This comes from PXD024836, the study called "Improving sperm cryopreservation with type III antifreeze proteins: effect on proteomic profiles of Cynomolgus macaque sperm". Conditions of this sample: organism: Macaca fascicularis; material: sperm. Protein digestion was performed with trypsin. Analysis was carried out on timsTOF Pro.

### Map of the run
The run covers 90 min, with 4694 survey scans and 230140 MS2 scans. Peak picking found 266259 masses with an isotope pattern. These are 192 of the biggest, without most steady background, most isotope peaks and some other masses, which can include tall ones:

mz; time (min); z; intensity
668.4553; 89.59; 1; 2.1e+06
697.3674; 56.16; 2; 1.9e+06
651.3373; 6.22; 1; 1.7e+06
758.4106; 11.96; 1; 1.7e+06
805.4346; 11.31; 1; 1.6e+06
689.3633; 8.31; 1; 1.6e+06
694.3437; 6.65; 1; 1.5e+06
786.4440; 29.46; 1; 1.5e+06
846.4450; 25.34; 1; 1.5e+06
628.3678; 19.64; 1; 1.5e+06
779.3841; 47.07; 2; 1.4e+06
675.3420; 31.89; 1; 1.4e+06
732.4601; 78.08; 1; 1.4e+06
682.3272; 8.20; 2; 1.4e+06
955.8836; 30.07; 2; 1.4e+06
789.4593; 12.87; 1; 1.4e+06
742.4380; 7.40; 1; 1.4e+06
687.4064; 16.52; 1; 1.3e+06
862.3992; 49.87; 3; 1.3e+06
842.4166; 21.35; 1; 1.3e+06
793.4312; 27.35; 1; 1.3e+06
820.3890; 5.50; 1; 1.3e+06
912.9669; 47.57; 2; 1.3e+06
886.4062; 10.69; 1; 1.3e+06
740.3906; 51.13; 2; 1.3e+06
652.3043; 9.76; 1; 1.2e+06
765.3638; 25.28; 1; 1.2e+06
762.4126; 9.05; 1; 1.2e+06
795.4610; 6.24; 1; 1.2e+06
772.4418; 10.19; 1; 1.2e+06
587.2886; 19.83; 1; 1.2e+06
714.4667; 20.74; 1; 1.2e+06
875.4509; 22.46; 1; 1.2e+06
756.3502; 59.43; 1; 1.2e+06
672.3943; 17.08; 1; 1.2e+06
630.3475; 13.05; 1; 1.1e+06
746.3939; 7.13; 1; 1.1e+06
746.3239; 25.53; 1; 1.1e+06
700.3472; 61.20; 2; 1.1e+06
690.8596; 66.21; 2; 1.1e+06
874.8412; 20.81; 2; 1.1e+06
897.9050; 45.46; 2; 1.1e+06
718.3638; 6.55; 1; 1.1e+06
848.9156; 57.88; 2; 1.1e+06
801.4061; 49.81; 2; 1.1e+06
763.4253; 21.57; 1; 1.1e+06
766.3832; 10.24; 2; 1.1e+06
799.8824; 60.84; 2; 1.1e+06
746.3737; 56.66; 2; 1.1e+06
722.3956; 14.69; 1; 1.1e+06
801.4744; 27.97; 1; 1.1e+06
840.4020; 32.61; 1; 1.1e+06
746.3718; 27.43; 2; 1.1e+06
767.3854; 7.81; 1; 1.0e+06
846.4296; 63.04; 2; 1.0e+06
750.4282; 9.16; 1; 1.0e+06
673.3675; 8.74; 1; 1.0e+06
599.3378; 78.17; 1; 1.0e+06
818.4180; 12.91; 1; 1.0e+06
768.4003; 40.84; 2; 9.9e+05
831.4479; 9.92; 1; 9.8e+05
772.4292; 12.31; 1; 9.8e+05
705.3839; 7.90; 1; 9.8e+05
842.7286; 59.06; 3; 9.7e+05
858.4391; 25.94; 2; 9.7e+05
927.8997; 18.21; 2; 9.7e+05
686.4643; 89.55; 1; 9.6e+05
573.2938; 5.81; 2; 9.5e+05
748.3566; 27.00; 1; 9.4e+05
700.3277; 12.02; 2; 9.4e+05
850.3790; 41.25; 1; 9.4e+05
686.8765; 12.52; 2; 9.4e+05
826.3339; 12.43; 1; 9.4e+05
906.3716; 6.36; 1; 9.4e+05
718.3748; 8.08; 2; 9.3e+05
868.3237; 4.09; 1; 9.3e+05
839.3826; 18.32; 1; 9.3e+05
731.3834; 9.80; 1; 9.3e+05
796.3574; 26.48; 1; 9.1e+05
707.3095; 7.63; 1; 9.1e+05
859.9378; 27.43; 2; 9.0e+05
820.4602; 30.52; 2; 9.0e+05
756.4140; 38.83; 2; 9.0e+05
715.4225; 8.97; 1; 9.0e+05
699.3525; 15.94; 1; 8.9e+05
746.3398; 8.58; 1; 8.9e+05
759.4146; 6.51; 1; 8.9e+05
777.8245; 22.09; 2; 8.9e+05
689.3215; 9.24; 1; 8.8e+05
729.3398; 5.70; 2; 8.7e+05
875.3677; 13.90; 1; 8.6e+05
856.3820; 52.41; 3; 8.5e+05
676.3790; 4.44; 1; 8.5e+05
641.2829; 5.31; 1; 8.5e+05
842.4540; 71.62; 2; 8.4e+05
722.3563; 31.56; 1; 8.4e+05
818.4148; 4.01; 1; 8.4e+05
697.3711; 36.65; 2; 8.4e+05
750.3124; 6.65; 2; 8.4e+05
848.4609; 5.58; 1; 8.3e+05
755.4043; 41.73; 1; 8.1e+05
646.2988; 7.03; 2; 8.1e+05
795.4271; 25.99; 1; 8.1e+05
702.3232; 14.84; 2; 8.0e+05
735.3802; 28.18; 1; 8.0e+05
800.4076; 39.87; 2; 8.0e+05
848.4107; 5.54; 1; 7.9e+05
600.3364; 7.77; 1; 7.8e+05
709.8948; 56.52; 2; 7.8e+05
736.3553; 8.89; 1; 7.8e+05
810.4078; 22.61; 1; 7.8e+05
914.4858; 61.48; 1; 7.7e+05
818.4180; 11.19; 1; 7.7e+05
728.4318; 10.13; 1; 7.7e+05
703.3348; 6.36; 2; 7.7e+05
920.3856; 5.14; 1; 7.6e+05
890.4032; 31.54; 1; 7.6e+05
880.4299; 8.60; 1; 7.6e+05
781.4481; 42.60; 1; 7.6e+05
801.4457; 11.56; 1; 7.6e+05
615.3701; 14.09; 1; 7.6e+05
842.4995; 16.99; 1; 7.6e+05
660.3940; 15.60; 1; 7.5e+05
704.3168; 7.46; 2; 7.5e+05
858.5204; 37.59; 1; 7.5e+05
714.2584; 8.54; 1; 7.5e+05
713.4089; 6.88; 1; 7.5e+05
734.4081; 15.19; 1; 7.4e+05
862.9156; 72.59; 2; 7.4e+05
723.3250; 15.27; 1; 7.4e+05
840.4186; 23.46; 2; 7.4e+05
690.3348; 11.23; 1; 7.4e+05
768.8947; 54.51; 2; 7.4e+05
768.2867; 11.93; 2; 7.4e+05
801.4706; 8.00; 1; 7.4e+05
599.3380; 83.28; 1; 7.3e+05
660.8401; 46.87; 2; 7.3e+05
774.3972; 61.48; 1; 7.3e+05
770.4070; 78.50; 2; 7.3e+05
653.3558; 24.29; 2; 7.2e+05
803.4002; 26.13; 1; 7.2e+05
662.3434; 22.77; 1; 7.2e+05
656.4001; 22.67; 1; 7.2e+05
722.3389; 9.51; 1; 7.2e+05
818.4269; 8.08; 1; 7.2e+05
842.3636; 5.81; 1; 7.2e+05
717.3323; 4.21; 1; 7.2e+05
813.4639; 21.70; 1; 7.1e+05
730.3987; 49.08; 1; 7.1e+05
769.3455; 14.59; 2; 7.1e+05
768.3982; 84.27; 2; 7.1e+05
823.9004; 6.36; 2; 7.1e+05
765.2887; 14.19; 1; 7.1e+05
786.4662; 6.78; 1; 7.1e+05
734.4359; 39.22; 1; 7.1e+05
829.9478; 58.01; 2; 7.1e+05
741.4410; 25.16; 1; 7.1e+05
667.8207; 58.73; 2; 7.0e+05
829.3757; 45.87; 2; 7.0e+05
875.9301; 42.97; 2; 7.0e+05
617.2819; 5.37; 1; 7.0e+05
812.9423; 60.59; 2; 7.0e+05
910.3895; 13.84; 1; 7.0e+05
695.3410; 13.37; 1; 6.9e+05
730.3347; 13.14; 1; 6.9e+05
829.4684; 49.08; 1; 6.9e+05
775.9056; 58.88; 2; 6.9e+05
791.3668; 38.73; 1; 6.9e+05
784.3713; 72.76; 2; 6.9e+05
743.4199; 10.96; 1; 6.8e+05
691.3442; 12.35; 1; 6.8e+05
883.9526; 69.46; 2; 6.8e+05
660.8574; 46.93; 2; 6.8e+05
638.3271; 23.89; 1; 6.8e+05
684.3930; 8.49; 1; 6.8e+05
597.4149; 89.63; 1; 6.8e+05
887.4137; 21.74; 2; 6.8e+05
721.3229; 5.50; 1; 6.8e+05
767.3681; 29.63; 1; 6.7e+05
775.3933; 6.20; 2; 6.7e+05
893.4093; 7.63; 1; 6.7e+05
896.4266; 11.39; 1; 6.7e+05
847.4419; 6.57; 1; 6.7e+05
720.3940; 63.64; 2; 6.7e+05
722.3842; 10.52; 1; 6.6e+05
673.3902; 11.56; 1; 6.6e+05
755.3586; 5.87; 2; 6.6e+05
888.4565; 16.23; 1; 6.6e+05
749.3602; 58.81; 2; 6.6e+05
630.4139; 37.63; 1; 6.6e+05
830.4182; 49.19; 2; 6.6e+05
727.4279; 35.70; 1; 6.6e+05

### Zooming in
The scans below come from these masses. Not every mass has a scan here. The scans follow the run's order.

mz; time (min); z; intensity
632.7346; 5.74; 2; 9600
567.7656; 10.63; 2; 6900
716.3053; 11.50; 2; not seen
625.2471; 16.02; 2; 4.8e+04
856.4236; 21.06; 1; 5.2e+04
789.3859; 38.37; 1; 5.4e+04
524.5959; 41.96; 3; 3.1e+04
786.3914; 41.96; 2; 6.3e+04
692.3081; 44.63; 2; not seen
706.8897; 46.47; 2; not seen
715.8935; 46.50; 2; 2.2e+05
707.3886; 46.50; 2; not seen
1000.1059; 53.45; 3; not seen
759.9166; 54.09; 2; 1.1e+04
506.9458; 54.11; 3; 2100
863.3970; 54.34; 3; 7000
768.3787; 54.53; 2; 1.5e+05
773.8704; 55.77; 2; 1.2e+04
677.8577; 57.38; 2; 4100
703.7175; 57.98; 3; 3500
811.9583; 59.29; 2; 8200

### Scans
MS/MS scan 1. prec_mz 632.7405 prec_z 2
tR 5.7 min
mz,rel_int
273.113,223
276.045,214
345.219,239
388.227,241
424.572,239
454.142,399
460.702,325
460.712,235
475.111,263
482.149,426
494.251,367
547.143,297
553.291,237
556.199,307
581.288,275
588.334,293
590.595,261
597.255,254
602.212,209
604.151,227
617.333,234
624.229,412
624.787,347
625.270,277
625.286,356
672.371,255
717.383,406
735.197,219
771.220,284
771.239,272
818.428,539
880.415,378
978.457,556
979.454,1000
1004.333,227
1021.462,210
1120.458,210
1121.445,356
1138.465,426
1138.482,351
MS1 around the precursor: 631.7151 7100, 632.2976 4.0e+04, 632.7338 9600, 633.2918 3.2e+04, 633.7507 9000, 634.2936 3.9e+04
Annotated peaks: 494.251 y4; 581.288 y5 +S; 460.712 y8++ +HSD; 482.149 b4; 771.239 b7 +SDS; 624.229 precursor-NH3++
Leading candidate: C(cam)N(-nh3)SHSDSPYSK [0.40] or another sequence or form [0.60]

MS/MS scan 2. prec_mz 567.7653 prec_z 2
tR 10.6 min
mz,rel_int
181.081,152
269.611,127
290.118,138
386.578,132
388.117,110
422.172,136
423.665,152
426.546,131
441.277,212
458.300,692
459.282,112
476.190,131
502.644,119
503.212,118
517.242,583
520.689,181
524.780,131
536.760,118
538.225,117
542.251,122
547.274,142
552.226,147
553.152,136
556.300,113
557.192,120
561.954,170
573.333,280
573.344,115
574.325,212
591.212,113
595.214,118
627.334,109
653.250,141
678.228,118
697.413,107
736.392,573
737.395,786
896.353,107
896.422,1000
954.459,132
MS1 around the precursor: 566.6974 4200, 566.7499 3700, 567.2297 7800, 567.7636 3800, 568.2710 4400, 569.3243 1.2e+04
Annotated peaks: 458.300 y4; 573.333 y5 +D; 736.392 y6 +Y; 896.422 y7 +C(cam); 517.242 y8++ +H; 441.277 y4-NH3; 556.300 y5-NH3
Leading candidate: THC(cam)YDGLLR [0.99]

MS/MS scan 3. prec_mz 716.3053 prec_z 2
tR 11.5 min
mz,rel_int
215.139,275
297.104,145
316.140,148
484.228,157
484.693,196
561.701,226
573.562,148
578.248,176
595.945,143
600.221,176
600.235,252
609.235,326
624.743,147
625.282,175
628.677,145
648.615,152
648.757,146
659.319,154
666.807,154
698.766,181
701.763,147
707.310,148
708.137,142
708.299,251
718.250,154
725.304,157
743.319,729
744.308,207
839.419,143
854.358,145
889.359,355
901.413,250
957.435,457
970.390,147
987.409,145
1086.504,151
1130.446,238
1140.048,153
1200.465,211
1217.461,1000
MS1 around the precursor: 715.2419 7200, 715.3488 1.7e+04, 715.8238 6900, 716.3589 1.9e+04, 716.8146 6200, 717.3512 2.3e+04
Annotated peaks: 215.139 y2 +PV; 957.435 y9; 1086.504 y10 +E; 1130.446 b10; 1217.461 b11 +S; 609.235 b11++; 1200.465 b11-NH3; 600.235 b11-H2O++; 648.757 b12-H2O++; 707.310 precursor-H2O++
Leading candidate: DTEEGPKEEDSPV [0.90]

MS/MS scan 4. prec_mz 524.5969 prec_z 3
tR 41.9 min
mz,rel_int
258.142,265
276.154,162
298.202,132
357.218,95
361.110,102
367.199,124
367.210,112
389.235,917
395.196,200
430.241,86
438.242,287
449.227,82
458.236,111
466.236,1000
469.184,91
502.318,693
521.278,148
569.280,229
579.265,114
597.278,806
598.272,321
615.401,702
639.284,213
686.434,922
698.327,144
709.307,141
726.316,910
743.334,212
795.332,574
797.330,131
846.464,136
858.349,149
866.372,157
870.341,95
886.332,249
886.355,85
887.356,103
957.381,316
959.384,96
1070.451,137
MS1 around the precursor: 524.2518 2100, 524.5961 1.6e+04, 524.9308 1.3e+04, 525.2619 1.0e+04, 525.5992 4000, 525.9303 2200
Annotated peaks: 276.154 y2 +EK; 389.235 y3 +L; 502.318 y4 +L; 615.401 y5 +L; 686.434 y6 +A; 846.464 y7 +C(cam); 258.142 b3 +SGL; 395.196 b4 +H; 466.236 b5 +A; 597.278 b6 +M; 726.316 b7 +E; 957.381 b9 +C(cam)A; 579.265 b6-H2O; 438.242 a5; 569.280 a6; 458.236 internal C(cam)ALL; 469.184 internal HAME
Leading candidate: SGLHAMEC(cam)ALLLEK [0.99]

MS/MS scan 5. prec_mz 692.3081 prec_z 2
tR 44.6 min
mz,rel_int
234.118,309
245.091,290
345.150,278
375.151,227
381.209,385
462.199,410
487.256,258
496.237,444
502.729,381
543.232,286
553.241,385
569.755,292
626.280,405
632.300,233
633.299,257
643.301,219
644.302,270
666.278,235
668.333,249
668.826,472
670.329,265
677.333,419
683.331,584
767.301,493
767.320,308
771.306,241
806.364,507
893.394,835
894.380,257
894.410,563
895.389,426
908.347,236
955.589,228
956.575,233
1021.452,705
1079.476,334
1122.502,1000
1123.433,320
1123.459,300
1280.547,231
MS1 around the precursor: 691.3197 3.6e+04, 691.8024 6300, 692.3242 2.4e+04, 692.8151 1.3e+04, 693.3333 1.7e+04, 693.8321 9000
Annotated peaks: 381.209 y3 +FSK; 496.237 y4 +D; 643.301 y5 +F; 806.364 y6 +Y; 893.394 y7 +S; 1021.452 y8 +Q; 1122.502 y9 +T; 626.280 y5-NH3; 553.241 y9-NH3++; 245.091 b2-NH3; 345.150 b3-H2O; 234.118 a2
Leading candidate: NFTQSYFDFSK [0.99]

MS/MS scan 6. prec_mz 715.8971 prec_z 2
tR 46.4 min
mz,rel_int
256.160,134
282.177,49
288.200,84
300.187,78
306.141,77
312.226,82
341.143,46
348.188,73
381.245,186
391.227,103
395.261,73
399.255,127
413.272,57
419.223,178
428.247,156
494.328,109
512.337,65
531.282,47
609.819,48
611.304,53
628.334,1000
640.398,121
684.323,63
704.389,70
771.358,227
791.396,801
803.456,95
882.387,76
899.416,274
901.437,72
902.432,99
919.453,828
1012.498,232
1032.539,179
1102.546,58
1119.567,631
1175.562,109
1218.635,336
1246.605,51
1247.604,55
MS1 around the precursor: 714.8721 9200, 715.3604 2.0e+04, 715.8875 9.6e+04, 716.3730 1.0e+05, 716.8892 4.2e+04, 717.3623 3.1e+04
Annotated peaks: 288.200 y2 +LR; 531.282 y4 +QD; 628.334 y5 +P; 791.396 y6 +Y; 919.453 y7 +Q; 1032.539 y8 +L; 1119.567 y9 +S; 1218.635 y10 +V; 609.819 y10++; 312.226 b3 +VIV; 399.255 b4 +S; 512.337 b5 +L; 640.398 b6 +Q; 803.456 b7 +Y; 611.304 y5-NH3; 901.437 y7-H2O; 902.432 y7-NH3; 1102.546 y9-NH3; 381.245 b4-H2O; 494.328 b5-H2O; 282.177 internal IVS-H2O; 300.187 internal IVS; 341.143 internal PQD; 413.272 internal IVSL; 428.247 internal VSLQ
Leading candidate: VIVSLQYPQDLR [0.99]
Probably co-isolated: IAAYIQSDQFFK [z=2] - 419.223 b4; 684.323 y5; 771.358 y6; 899.416 y7; 1012.498 y8; 1175.562 y9

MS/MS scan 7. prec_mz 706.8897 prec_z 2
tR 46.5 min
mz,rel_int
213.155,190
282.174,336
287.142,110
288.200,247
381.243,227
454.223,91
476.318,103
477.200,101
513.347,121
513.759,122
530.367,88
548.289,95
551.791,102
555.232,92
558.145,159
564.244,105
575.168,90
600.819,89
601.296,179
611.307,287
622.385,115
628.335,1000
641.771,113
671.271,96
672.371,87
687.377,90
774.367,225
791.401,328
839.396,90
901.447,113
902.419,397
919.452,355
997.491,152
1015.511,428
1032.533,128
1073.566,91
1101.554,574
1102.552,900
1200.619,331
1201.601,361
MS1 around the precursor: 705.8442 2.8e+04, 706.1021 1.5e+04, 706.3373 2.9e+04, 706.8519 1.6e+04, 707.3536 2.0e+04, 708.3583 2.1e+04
Compared with scan 6, the neutral mass is about 18.01 Da lighter. Shared peaks include that scan's y2, y5, y6, y7 and y8. Shifted by that mass, divided by the ion's charge: that scan's b4 to 381.243, b6 to 622.385, y9 to 1101.554, y10 to 1200.619, y10++ to 600.819.
Annotated peaks: 288.200 y2 +LR; 628.335 y5 +PQD; 791.401 y6 +Y; 919.452 y7 +Q; 1032.533 y8 +L; 1101.554 y9 +S(-h2o); 1200.619 y10 +V; 600.819 y10++; 213.155 b2 +VI; 381.243 b4 +VS(-h2o); 622.385 b6 +LQ; 611.307 y5-NH3; 774.367 y6-NH3; 901.447 y7-H2O; 902.419 y7-NH3; 1015.511 y8-NH3; 476.318 b5-H2O; 454.223 internal PQDL
Leading candidate: VIVS(-h2o)LQYPQDLR [0.90]

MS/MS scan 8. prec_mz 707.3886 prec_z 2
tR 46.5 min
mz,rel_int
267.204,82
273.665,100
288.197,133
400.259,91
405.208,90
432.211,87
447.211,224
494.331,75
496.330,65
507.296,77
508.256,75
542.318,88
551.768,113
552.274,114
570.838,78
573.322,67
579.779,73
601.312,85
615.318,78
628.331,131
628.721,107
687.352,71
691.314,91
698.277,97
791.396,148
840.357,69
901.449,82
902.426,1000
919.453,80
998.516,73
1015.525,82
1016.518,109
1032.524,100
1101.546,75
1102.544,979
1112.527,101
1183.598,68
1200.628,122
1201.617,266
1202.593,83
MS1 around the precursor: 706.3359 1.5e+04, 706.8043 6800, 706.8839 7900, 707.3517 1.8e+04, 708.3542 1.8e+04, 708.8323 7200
Relative to scan 6, this peptide measures about 17.02 Da lighter. Recurring here: that scan's y2, y5 and y6. Shifted by that mass, divided by the ion's charge: scan 6's y7 to 902.426, y8 to 1015.525, y9 to 1102.544, y10 to 1201.617, y10++ to 601.312.
Annotated peaks: 288.197 y2 +LR; 628.331 y5 +PQD; 791.396 y6 +Y; 902.426 y7 +Q(-nh3); 1015.525 y8 +L; 508.256 y8++; 1102.544 y9 +S; 551.768 y9++; 1201.617 y10 +V; 601.312 y10++; 1183.598 y10-H2O; 494.331 b5-H2O; 552.274 y9++ iso1
Leading candidate: VIVSLQ(-nh3)YPQDLR [0.70] or another sequence or form [0.30]

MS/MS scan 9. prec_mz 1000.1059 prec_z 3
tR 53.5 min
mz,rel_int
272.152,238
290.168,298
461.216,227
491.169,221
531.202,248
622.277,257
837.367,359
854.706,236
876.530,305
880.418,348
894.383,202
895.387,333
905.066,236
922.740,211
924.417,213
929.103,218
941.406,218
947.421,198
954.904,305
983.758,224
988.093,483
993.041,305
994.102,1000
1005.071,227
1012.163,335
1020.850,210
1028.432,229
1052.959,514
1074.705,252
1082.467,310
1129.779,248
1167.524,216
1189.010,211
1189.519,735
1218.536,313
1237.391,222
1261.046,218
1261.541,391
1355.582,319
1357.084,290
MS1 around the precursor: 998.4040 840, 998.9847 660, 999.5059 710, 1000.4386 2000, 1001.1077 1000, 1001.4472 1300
Annotated peaks: 290.168 y3 +GTL; 622.277 y7; 837.367 y10 +GGT; 894.383 y11 +G; 1052.959 b18++; 1189.010 b22++; 1261.046 b24++ +GS; 272.152 y3-H2O; 880.418 y19-H2O++; 1218.536 y24-H2O++; 994.102 precursor-H2O+++; 1261.541 b24++ iso1
Leading candidate: KEAESC(cam)DC(cam)LQGFQLTHSLGGGTGSGMGTL [0.60] or another sequence or form [0.40]

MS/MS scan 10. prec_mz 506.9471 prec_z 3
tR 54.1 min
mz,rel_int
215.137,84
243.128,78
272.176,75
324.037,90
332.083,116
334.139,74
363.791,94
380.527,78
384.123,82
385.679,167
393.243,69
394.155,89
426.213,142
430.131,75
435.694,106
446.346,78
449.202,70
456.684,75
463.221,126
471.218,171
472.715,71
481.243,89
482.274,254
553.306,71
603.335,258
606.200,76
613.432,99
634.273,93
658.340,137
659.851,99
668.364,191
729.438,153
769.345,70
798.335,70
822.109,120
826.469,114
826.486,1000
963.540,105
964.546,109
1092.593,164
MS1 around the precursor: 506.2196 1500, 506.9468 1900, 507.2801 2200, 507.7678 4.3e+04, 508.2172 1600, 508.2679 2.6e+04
Annotated peaks: 729.438 y6; 826.486 y7 +P; 963.540 y8 +H; 482.274 y8++; 1092.593 y9 +E; 603.335 y10++ +L; 964.546 y8 iso1
Leading candidate: ALELEHPAAWLLR [0.90]

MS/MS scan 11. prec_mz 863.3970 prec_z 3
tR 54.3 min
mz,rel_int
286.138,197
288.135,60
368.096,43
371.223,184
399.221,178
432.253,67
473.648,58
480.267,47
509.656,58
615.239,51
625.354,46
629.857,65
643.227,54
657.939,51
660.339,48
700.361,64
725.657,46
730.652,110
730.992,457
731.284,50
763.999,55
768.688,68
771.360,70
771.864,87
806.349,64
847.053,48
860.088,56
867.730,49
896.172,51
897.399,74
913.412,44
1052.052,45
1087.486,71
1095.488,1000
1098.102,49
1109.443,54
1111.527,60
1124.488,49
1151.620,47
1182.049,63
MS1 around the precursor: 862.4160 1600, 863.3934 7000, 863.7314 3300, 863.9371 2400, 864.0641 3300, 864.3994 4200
Annotated peaks: 432.253 y3 +ERK; 1095.488 y18++; 286.138 b3 +DLG; 399.221 b4 +L; 700.361 b7 +PGF; 371.223 a4
Leading candidate: DLGLPGFFPSQEHEATWEDERK [0.60] or another sequence or form [0.40]

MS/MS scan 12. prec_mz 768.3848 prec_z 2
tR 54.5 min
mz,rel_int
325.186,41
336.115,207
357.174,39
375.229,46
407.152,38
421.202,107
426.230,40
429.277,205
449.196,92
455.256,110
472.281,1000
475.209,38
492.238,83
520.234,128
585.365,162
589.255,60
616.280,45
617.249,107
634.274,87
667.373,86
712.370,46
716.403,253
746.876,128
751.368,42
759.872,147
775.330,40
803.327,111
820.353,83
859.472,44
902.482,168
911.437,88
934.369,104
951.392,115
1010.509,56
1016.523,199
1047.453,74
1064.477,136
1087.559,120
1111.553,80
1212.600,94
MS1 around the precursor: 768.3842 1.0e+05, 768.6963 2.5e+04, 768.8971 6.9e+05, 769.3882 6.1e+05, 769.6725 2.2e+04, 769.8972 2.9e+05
Annotated peaks: 375.229 y3 +GK(carb)K; 472.281 y4 +P; 585.365 y5 +I; 716.403 y6 +M; 902.482 y7 +W; 1016.523 y8 +N; 1087.559 y9 +A; 336.115 b3 +YGD; 449.196 b4 +L; 520.234 b5 +A; 634.274 b6 +N; 820.353 b7 +W; 951.392 b8 +M; 1064.477 b9 +I; 455.256 y4-NH3; 617.249 b6-NH3; 803.327 b7-NH3; 934.369 b8-NH3; 1047.453 b9-NH3; 421.202 a4; 492.238 a5; 759.872 precursor-NH3++; 357.174 internal GDLA
Leading candidate: YGDLANWMIPGK(carb)K [0.85] or another sequence or form [0.15]

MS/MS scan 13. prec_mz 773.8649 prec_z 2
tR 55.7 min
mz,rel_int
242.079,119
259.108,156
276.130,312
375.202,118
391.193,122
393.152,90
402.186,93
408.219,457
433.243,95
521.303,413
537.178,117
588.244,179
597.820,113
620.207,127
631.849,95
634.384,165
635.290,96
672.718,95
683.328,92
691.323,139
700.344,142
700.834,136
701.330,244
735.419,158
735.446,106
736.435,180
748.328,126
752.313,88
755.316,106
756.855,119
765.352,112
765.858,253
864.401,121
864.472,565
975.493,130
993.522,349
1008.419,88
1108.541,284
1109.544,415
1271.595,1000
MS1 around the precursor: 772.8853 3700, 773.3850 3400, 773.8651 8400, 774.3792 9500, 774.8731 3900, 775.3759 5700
Annotated peaks: 408.219 y3 +NFK; 521.303 y4 +L; 634.384 y5 +L; 735.446 y6 +T; 864.472 y7 +E; 993.522 y8 +E; 1108.541 y9 +D; 1271.595 y10 +Y; 700.344 y11++ +Q; 276.130 b2 +FQ; 391.193 y3-NH3; 975.493 y8-H2O; 691.323 y11-H2O++; 259.108 b2-NH3; 1008.419 b8-H2O; 765.352 precursor-NH3++; 537.178 internal YDEE
Leading candidate: FQYDEETLLNFK [0.99]

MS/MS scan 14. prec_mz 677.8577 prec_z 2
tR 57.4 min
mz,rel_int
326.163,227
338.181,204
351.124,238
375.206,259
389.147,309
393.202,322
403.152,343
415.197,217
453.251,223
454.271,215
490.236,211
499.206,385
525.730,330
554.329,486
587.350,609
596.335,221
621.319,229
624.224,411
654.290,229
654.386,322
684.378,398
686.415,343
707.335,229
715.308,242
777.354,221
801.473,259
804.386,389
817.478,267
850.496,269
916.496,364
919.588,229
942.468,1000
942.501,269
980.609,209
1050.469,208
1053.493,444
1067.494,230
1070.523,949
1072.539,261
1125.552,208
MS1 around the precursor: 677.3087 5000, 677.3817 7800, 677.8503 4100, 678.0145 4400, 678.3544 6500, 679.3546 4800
Annotated peaks: 554.329 y4; 942.468 y7 +DC(cam)I; 1070.523 y8 +Q; 1053.493 y8-NH3; 389.147 internal DC(cam)I
Leading candidate: K(carb)IQDC(cam)IFLFK [0.30] or another sequence or form [0.70]

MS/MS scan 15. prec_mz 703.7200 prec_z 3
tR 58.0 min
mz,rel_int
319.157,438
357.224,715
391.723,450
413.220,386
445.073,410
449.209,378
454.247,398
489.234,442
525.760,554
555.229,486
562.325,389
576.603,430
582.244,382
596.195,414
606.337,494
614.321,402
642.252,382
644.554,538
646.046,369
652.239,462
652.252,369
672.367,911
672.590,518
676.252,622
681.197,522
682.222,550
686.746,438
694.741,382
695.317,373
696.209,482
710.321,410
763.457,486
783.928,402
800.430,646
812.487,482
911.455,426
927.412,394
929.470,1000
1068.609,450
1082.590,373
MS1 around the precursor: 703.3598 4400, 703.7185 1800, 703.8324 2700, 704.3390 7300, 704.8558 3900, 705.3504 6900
Annotated peaks: 672.367 y5; 800.430 y6 +Q; 929.470 y7 +E; 911.455 y7-H2O
Leading candidate: IKLEQDVQILEQQLQQR [0.60] or another sequence or form [0.40]

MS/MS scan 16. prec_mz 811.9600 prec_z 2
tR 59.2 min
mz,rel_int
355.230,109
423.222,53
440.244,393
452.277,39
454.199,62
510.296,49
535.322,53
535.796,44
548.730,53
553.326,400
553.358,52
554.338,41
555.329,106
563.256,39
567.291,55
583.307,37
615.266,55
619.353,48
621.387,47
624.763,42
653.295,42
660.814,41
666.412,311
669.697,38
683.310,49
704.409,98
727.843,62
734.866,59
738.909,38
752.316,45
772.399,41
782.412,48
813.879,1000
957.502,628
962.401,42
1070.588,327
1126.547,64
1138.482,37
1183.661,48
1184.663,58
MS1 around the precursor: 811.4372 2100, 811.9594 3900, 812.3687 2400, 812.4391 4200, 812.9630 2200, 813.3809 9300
Annotated peaks: 957.502 y8; 1070.588 y9 +I; 535.796 y9++; 1183.661 y10 +I; 440.244 b4; 553.326 b5 +I; 666.412 b6 +I; 423.222 b4-NH3; 535.322 b5-H2O; 355.230 internal QLI; 452.277 internal PQLI; 454.199 internal PNQN; 1184.663 y10 iso1
Leading candidate: TPQLIIPNQNPFLK [0.60] or another sequence or form [0.40]

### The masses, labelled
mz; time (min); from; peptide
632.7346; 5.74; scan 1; C(cam)N(-nh3)SHSDSPYSK (only a guess)
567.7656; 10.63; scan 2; THC(cam)YDGLLR
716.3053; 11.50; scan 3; DTEEGPKEEDSPV
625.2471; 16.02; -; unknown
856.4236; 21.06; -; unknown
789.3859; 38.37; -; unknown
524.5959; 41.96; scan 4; SGLHAMEC(cam)ALLLEK
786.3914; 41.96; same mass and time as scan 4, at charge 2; SGLHAMEC(cam)ALLLEK
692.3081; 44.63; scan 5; NFTQSYFDFSK
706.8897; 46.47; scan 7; VIVS(-h2o)LQYPQDLR
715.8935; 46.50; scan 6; VIVSLQYPQDLR
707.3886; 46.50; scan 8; VIVSLQ(-nh3)YPQDLR (uncertain)
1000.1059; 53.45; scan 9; KEAESC(cam)DC(cam)LQGFQLTHSLGGGTGSGMGTL (uncertain)
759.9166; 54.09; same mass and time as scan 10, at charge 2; ALELEHPAAWLLR
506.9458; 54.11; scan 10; ALELEHPAAWLLR
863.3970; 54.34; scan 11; DLGLPGFFPSQEHEATWEDERK (uncertain)
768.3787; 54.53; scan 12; YGDLANWMIPGK(carb)K
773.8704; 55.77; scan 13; FQYDEETLLNFK
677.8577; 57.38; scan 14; K(carb)IQDC(cam)IFLFK (only a guess)
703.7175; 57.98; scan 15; IKLEQDVQILEQQLQQR (uncertain)
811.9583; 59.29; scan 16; TPQLIIPNQNPFLK (uncertain)